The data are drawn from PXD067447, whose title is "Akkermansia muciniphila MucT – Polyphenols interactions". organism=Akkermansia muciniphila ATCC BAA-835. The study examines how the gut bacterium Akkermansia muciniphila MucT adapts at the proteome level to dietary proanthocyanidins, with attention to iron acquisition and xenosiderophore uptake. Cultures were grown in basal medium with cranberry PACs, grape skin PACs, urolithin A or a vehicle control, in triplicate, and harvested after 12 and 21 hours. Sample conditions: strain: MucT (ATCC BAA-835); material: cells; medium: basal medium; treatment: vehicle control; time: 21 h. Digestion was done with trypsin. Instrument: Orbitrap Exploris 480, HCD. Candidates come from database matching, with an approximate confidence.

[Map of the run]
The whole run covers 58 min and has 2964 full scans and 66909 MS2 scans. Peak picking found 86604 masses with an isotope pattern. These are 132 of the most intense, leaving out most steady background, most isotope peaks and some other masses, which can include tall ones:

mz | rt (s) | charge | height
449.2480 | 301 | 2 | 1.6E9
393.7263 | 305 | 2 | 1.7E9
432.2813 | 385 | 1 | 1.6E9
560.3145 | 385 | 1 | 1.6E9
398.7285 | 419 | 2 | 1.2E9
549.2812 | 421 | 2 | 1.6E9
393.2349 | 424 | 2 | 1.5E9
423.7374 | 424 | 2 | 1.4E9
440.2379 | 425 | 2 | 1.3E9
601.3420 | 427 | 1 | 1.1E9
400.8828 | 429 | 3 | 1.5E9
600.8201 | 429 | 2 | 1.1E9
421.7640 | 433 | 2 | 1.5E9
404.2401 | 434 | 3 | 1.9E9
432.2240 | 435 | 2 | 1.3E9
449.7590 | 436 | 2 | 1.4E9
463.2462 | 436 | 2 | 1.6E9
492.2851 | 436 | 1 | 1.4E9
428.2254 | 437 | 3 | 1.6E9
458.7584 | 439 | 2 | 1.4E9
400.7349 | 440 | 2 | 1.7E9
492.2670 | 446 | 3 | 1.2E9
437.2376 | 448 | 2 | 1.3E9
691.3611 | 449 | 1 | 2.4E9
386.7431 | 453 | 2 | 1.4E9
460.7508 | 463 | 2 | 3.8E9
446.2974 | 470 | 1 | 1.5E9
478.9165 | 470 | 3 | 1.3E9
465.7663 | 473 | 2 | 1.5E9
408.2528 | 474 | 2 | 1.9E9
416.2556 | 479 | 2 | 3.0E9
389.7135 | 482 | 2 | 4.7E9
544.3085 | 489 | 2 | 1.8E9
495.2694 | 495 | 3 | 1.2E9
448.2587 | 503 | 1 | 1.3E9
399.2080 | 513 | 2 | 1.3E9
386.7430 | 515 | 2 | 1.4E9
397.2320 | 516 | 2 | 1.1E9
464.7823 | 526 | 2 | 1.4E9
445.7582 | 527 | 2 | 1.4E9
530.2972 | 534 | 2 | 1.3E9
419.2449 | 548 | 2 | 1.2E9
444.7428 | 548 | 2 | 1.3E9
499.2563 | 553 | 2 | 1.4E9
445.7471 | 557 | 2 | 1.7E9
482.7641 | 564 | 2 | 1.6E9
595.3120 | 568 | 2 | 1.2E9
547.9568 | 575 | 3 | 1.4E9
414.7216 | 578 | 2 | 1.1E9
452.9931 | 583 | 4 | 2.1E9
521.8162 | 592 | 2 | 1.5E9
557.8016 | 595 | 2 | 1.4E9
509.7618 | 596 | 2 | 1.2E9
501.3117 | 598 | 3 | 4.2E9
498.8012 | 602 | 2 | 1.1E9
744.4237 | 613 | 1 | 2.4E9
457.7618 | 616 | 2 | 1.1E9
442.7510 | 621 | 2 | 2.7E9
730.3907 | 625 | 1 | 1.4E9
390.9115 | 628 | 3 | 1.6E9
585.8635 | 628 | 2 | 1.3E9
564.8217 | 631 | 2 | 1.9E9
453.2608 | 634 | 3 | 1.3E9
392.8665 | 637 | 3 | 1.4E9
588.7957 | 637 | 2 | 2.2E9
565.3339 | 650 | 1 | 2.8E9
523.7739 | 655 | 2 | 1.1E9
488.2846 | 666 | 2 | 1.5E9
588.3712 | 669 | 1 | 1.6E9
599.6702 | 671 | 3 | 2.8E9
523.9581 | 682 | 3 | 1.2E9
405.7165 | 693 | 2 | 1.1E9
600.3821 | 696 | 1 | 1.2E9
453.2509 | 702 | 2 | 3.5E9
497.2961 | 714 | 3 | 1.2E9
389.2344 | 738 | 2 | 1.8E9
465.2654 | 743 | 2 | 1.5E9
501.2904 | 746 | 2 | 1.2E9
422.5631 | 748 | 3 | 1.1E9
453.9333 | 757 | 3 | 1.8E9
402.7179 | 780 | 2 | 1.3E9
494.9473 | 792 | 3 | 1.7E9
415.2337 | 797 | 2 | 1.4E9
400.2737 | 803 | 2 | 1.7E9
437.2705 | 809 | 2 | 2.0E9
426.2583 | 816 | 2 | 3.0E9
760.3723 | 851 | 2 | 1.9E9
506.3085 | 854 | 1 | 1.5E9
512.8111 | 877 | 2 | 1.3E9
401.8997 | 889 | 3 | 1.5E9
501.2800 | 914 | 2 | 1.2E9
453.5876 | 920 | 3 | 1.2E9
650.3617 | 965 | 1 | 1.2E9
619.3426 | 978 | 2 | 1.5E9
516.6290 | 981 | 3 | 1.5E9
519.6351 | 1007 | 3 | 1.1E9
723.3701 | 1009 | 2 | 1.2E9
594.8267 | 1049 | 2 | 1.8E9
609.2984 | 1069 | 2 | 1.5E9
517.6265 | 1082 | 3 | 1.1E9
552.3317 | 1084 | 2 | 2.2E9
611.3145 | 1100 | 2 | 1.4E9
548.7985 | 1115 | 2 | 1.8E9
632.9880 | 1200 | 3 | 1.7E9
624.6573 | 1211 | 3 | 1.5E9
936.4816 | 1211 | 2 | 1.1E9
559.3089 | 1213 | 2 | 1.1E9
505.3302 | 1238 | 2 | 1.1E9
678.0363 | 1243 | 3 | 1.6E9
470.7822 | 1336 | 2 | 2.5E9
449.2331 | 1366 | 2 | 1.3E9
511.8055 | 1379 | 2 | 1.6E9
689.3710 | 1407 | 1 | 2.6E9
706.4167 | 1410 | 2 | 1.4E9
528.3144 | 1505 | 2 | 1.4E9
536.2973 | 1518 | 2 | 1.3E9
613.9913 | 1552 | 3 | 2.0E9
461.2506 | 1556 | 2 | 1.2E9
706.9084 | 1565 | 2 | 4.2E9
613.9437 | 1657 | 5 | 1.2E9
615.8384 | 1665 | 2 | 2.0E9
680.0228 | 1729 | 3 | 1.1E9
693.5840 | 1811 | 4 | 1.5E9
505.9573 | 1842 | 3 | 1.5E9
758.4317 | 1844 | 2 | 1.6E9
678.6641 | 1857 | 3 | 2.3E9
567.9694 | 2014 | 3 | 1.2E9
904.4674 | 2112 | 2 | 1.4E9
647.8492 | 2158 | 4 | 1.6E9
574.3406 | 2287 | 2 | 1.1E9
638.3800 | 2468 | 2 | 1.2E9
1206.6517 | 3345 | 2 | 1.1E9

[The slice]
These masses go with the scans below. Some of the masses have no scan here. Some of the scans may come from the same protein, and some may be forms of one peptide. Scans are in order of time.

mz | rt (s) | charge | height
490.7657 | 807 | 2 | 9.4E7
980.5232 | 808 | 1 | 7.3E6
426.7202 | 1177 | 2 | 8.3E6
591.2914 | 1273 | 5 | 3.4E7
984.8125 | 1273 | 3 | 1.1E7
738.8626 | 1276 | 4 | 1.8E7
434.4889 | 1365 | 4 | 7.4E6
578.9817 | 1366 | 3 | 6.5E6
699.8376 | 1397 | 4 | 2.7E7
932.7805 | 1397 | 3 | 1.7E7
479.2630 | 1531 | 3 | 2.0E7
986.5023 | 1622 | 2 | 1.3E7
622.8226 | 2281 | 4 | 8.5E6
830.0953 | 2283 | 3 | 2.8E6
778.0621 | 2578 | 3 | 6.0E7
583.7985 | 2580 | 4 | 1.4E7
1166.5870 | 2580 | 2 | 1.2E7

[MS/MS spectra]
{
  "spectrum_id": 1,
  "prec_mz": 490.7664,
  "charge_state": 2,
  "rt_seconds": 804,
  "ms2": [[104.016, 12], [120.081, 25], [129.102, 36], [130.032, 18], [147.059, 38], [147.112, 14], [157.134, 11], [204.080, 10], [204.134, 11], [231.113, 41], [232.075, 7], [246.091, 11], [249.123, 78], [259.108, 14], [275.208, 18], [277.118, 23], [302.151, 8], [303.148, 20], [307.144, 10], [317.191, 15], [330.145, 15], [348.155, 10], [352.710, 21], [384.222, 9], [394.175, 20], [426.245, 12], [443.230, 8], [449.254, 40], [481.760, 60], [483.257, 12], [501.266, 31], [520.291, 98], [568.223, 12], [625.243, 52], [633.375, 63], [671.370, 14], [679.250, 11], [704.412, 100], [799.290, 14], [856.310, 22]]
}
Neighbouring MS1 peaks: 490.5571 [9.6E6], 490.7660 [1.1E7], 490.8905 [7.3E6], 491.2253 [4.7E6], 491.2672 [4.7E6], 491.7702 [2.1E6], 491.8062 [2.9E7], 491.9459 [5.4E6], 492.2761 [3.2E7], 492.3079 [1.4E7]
What each peak is: immonium F (120.081), y1-18 (129.102), y1 (147.112), AC[Propionamide] internal (246.091), a2 (249.123), b2-18 (259.108), y2 (275.208), b2 (277.118), C[Propionamide]K internal (303.148), y5^2+ (317.191), b3-18 (330.145), b3 (348.155), y6^2+ (352.710), y7^2+ (426.245), b4-18 (443.230), y3 (449.254), parent-18^2+ (481.760), y4 (520.291), y5 (633.375), y6 (704.412)
Rank 1: EFALAC[Propionamide]KK - 0.90
Protein: alpha-L-fucosidase (Amuc_0392, B2UNB9)

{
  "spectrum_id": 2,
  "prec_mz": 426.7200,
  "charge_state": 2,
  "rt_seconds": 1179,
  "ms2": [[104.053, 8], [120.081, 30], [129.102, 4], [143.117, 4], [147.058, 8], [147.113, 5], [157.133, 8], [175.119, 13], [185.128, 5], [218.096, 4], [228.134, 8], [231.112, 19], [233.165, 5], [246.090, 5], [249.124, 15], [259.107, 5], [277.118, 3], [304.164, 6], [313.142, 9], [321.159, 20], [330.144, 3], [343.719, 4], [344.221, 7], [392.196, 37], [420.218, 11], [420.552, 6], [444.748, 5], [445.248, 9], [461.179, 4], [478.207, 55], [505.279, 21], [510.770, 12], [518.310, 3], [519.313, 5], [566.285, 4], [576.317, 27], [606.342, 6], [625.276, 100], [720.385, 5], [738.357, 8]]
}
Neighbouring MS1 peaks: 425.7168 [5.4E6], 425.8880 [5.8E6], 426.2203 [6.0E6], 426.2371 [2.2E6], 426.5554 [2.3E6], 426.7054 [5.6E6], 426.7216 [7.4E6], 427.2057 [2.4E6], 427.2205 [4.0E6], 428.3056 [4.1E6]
Against scan 1, this peptide measures about 128.09 Da lighter. Shared peaks include that scan's b2 and y1. Moved by the same mass: scan 1's y3 to 321.159 (y2 here), y4 to 392.196 (y3 here), y5 to 505.279 (y4 here), y6 to 576.317 (y5 here).
What each peak is: immonium F (120.081), y1-18 (129.102), y1 (147.113), a2 (249.124), b2-18 (259.107), b2 (277.118), y2 (321.159), b3-18 (330.144), y3 (392.196), y4 (505.279), y5 (576.317)
Rank 1: EFALAC[Propionamide]K - 0.90
Protein: alpha-L-fucosidase (Amuc_0392, B2UNB9)

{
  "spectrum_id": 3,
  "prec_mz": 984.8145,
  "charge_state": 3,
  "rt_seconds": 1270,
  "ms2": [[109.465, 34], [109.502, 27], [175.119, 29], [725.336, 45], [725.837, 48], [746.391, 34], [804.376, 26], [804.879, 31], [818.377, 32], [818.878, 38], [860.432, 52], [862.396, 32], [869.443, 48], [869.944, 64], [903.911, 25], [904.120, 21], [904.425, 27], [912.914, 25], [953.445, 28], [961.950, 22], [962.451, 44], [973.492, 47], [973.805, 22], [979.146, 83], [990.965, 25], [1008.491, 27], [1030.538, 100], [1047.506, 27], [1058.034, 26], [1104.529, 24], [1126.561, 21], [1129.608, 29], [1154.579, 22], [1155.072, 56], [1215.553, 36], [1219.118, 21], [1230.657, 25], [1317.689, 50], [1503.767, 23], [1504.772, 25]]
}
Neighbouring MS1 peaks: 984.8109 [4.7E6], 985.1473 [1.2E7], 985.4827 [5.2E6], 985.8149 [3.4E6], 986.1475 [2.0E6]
What each peak is: y1 (175.119), b13^2+ (725.336), b13^2+ M+1 (725.837), y9 (746.391), b14^2+ (818.377), b14^2+ M+1 (818.878), y10 (860.432), y18^2+ (869.443), y18^2+ M+1 (869.944), b16-17^2+ (903.911), b17-17^2+ (953.445), b17^2+ (961.950), b17^2+ M+1 (962.451), parent-17^3+ (979.146), y12 (1030.538), y13 (1129.608), y23^2+ (1154.579), y23^2+ M+1 (1155.072), b11 (1215.553), y14 (1230.657), y15 (1317.689), y16 (1503.767), y16 M+1 (1504.772)
Rank 1: WGGSEKGHVNYPHWSTVGLNGGGGGTGKR - 0.90
Protein: alpha-L-fucosidase (Amuc_0392, B2UNB9)

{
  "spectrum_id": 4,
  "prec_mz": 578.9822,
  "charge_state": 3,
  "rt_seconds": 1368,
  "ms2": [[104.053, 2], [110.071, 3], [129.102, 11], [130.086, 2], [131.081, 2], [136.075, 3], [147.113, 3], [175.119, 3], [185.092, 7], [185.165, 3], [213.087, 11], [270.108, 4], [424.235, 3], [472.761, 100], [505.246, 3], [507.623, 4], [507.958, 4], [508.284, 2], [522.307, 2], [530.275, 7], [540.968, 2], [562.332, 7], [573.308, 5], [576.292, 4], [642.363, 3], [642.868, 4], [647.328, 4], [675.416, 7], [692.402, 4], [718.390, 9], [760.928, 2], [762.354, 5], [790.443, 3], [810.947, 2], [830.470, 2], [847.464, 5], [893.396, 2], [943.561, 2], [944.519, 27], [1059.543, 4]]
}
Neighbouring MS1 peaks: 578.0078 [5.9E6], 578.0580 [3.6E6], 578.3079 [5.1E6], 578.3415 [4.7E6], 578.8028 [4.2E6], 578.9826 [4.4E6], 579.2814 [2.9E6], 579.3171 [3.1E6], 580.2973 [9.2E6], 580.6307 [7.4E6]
What each peak is: y1-18 (129.102), y1-17 (130.086), y1 (147.113), y15^3+ (540.968), y5 (562.332), parent-17^3+ (573.308), y13^2+ (718.390), y15^2+ (810.947)
Rank 1: NGKGDVVREFALACKK - 0.90
Protein: alpha-L-fucosidase (Amuc_0392, B2UNB9)
Looks chimeric with: SAQKVQAEMDAAMQAR (3+, m/z 578.95): y1 (175.119), y5 (576.292), y6 (647.328), y7 (762.354), y8 (893.396)

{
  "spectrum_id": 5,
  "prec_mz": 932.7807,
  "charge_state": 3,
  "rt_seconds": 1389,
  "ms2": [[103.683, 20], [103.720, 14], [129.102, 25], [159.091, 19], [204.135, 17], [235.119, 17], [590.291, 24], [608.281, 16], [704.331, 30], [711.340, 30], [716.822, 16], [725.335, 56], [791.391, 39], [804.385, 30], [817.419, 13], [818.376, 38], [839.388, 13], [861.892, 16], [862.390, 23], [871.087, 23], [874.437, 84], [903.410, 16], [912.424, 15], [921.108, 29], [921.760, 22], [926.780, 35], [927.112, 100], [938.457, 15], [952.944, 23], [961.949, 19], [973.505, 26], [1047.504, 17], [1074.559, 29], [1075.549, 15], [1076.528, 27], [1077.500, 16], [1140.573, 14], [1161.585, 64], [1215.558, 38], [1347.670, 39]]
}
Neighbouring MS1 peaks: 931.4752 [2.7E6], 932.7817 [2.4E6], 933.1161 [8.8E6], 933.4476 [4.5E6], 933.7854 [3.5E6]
Against scan 3, the neutral mass is about 156.10 Da lighter. Shared peaks include that scan's b11, b13^2+, b14^2+ and b17^2+. Shifted by that mass: that scan's y9 to 590.291 (y8 here), y10 to 704.331 (y9 here), y12 to 874.437 (y11 here), y13 to 973.505 (y12 here), y14 to 1074.559 (y13 here).
What each peak is: y1-18 (129.102), immonium W (159.091), y2 (204.135), PH internal (235.119), y8 (590.291), b11^2+ (608.281), y9 (704.331), b13-17^2+ (716.822), b13^2+ (725.335), y17^2+ (791.391), y10 (817.419), b14^2+ (818.376), b8 (839.388), b15^2+ (861.892), b15^2+ M+1 (862.390), y11 (874.437), b16-18^2+ (903.410), b16^2+ (912.424), parent-18^3+ (926.780), parent-17^3+ (927.112), b9 (938.457), b17-18^2+ (952.944), b17^2+ (961.949), y12 (973.505), y13 (1074.559), y22^2+ (1076.528), y23^2+ (1140.573), y14 (1161.585), b11 (1215.558), y15 (1347.670)
Rank 1: WGGSEKGHVNYPHWSTVGLNGGGGGTGK - 0.99
Protein: alpha-L-fucosidase (Amuc_0392, B2UNB9)

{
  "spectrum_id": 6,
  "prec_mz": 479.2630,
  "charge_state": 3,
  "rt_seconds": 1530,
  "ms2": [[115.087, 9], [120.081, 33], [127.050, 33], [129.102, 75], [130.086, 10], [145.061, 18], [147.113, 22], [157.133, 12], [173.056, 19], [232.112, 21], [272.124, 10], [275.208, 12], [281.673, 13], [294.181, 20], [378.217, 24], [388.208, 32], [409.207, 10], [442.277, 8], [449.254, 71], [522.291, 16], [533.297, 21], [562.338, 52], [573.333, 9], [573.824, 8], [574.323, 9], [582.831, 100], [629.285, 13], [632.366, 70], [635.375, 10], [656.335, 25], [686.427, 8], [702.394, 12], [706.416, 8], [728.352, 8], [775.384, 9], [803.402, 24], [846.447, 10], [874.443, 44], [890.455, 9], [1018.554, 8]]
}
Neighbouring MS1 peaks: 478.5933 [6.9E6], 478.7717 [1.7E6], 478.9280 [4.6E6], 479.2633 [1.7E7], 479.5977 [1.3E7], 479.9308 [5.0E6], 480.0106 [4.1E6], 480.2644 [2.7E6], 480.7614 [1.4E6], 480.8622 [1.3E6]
Compared with scan 1, the neutral mass is about 455.25 Da heavier. Shared peaks include scan 1's y1 and y2. Shifted by that mass: that scan's b3 to 803.402 (b7 here).
What each peak is: immonium F (120.081), y1-18 (129.102), y1-17 (130.086), a2 (145.061), y1 (147.113), b2 (173.056), CK internal (232.112), b3 (272.124), y2 (275.208), y5^2+ (281.673), y3 (378.217), y4 (449.254), y9^2+ (533.297), y5 (562.338), y10-18^2+ (573.824), y10-17^2+ (574.323), y10^2+ (582.831), y11^2+ (632.366), b6 (656.335), b7 (803.402), a8 (846.447), b8 (874.443)
Rank 1: GDVVREFALACKK - 0.99
Protein: alpha-L-fucosidase (Amuc_0392, B2UNB9)
Looks chimeric with: AAQKDDVAIIDFK (3+, m/z 478.59): y2 (294.181), y3 (409.207), y4 (522.291), b6 (629.285), y5 (635.375), y6 (706.416), b7 (728.352)

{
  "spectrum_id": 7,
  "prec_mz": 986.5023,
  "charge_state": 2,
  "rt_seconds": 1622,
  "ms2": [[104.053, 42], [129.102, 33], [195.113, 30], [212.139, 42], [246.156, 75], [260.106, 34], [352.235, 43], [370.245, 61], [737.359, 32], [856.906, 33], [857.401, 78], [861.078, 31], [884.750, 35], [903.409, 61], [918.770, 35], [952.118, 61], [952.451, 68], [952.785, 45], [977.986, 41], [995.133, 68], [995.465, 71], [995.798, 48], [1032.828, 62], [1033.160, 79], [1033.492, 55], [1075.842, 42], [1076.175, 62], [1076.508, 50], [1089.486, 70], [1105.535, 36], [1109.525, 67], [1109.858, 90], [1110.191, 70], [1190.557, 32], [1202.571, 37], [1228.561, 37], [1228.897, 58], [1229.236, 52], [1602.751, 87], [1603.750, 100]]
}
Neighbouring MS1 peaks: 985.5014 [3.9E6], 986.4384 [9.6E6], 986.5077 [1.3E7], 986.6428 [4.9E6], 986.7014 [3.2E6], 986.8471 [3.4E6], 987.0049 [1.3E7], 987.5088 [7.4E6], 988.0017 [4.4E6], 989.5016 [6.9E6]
What each peak is: y2 (246.156), b3-18 (352.235), b3 (370.245), y16-18^2+ (856.906), y16-17^2+ (857.401), y9 (903.409), parent-17^2+ (977.986), y10 (1089.486), y11 (1202.571), y15 (1602.751), y15 M+1 (1603.750)
Rank 1: KIQPSCIIWGAGHYGDAR - 0.90
Protein: alpha-L-fucosidase (Amuc_0392, B2UNB9)

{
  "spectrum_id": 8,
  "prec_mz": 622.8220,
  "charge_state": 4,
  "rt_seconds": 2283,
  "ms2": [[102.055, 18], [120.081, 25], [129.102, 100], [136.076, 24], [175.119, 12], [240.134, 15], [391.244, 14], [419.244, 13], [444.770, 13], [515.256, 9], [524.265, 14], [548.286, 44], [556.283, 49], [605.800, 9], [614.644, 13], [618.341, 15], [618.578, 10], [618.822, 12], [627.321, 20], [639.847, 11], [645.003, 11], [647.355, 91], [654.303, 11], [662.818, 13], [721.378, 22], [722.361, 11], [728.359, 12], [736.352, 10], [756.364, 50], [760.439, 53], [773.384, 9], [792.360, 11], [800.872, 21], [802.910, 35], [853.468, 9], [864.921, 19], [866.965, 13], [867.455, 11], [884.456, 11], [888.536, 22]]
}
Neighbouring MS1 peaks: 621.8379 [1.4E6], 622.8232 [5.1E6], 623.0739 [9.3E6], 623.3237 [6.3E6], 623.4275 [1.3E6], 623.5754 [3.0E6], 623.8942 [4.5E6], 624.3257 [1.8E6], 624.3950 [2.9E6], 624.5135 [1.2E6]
What each peak is: immonium E (102.055), immonium F (120.081), immonium Y (136.076), y1 (175.119), y3 (419.244), y7^2+ (444.770), b9-18^2+ (515.256), b9^2+ (524.265), y4 (548.286), b5 (556.283), b10^2+ (605.800), b15^3+ (614.644), b6 (627.321), y10^2+ (639.847), y15^3+ (645.003), y5 (647.355), b11-17^2+ (654.303), b11^2+ (662.818), y11^2+ (721.378), b12^2+ (736.352), b7 (756.364), y6 (760.439), b13-17^2+ (792.360), b13^2+ (800.872), y12^2+ (802.910), b14^2+ (864.921), y13^2+ (866.965), b8 (884.456), y7 (888.536)
Rank 1: RNIGDAEKYYNFEKIVEMIR - 0.99
Protein: alpha-L-fucosidase (Amuc_0392, B2UNB9)

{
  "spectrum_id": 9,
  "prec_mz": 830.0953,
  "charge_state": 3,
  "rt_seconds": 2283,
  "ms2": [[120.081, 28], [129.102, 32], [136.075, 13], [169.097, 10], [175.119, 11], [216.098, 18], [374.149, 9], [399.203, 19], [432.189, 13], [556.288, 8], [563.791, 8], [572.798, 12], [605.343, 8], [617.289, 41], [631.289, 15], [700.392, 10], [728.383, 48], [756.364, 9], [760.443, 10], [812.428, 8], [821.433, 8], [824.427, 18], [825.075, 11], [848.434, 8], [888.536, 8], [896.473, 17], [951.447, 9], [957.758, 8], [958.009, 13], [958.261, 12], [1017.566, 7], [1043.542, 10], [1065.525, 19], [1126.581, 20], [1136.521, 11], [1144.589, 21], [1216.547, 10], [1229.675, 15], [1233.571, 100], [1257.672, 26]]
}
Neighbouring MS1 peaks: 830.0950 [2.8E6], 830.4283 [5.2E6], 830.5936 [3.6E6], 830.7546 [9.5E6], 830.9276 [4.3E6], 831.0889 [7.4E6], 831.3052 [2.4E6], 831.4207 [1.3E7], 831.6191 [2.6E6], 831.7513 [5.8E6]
The same neutral mass as scan 8, in a different charge state and at about the same time. The peaks in common include scan 8's b5, b7, y1, y6 and y7.
What each peak is: immonium F (120.081), immonium Y (136.075), y1 (175.119), b5 (556.288), b7 (756.364), y6 (760.443), parent-17^3+ (824.427), y7 (888.536), y15-18^2+ (958.009), y8 (1017.566)
Rank 1: RNIGDAEKYYNFEKIVEMIR - 0.90
Protein: alpha-L-fucosidase (Amuc_0392, B2UNB9)
Looks chimeric with: TRGWQVPAFTLPANCQDTVVMR (3+, m/z 830.75): y5 (605.343), b6 (728.383), y7 (848.434), b8 (896.473), b9 (1043.542), y10 (1136.521), b10 (1144.589), y11 (1233.571), b11 (1257.672)

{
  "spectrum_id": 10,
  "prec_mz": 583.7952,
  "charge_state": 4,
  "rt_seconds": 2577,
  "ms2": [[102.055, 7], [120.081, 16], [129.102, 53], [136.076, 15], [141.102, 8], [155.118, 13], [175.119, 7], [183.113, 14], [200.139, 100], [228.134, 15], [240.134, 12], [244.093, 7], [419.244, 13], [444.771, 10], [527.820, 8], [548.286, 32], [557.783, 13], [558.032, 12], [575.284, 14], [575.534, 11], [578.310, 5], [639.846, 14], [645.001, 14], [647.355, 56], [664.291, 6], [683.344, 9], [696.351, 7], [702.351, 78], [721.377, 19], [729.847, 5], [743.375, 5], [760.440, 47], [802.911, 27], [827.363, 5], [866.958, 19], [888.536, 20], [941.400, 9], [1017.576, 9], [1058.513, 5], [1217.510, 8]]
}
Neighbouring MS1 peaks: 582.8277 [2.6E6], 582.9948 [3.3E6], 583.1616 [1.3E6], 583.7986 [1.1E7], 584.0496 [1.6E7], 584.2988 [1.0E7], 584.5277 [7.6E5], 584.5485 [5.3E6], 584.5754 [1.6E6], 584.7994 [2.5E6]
Against scan 8, the neutral mass is about 156.11 Da lighter. The peaks in common include that scan's y6, y7, y7^2+, y10^2+, y11^2+, y12^2+, y13^2+ and y15^3+.
What each peak is: immonium E (102.055), immonium F (120.081), immonium Y (136.076), y1 (175.119), a2 (200.139), b2 (228.134), GDA internal (244.093), y3 (419.244), y7^2+ (444.771), y4 (548.286), y13^3+ (578.310), y10^2+ (639.846), y15^3+ (645.001), y5 (647.355), y16^3+ (683.344), y17^3+ (702.351), y11^2+ (721.377), y6 (760.440), y12^2+ (802.911), y13^2+ (866.958), y7 (888.536), y8 (1017.576)
Rank 1: NIGDAEKYYNFEKIVEMIR - 0.99
Protein: alpha-L-fucosidase (Amuc_0392, B2UNB9)

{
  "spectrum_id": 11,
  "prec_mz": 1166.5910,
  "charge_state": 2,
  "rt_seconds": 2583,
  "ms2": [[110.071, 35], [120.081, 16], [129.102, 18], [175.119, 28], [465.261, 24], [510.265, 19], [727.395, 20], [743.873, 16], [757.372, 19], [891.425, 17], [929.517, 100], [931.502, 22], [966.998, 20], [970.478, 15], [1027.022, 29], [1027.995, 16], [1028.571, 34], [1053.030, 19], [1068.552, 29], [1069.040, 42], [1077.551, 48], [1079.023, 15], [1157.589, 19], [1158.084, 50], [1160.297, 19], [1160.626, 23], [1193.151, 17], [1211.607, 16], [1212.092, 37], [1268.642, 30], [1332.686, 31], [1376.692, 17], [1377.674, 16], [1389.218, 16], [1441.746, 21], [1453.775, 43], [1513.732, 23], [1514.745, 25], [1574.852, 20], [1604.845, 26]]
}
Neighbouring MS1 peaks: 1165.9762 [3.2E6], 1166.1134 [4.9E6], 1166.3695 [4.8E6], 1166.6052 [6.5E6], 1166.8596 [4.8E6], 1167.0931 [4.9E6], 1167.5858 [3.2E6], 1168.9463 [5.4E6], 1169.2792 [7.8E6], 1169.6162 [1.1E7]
What each peak is: immonium F (120.081), y1 (175.119), b8 (891.425), y15^2+ (966.998), y17^2+ (1053.030), parent-18^2+ (1157.589), parent-17^2+ (1158.084), y11 (1441.746), y12 (1604.845)
Rank 1: NIGDAEKYYNFEKIVEMIR - 0.90
Protein: alpha-L-fucosidase (Amuc_0392, B2UNB9)

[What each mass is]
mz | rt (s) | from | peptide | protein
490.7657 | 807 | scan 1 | EFALAC[Propionamide]KK | alpha-L-fucosidase (B2UNB9)
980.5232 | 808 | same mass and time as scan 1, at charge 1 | EFALAC[Propionamide]KK | alpha-L-fucosidase (B2UNB9)
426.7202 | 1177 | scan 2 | EFALAC[Propionamide]K | alpha-L-fucosidase (B2UNB9)
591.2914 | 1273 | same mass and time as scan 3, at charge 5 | WGGSEKGHVNYPHWSTVGLNGGGGGTGKR | alpha-L-fucosidase (B2UNB9)
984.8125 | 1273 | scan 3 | WGGSEKGHVNYPHWSTVGLNGGGGGTGKR | alpha-L-fucosidase (B2UNB9)
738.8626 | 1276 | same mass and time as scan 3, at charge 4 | WGGSEKGHVNYPHWSTVGLNGGGGGTGKR | alpha-L-fucosidase (B2UNB9)
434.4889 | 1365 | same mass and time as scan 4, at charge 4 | NGKGDVVREFALACKK | alpha-L-fucosidase (B2UNB9)
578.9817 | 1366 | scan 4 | NGKGDVVREFALACKK | alpha-L-fucosidase (B2UNB9)
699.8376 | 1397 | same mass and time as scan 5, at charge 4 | WGGSEKGHVNYPHWSTVGLNGGGGGTGK | alpha-L-fucosidase (B2UNB9)
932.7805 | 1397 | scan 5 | WGGSEKGHVNYPHWSTVGLNGGGGGTGK | alpha-L-fucosidase (B2UNB9)
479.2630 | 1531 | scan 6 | GDVVREFALACKK | alpha-L-fucosidase (B2UNB9)
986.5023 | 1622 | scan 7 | KIQPSCIIWGAGHYGDAR | alpha-L-fucosidase (B2UNB9)
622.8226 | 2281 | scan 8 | RNIGDAEKYYNFEKIVEMIR | alpha-L-fucosidase (B2UNB9)
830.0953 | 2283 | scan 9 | RNIGDAEKYYNFEKIVEMIR | alpha-L-fucosidase (B2UNB9)
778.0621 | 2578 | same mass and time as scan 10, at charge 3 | NIGDAEKYYNFEKIVEMIR | alpha-L-fucosidase (B2UNB9)
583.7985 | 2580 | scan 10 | NIGDAEKYYNFEKIVEMIR | alpha-L-fucosidase (B2UNB9)
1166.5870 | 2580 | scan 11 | NIGDAEKYYNFEKIVEMIR | alpha-L-fucosidase (B2UNB9)

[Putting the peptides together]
- Scans 1, 2, 3, 4, 5, 6, 7, 8, 9, 10 and 11: 9 peptides of alpha-L-fucosidase (Amuc_0392, B2UNB9). These scans cover residues 139-154 and 218-284 of its 709 residues.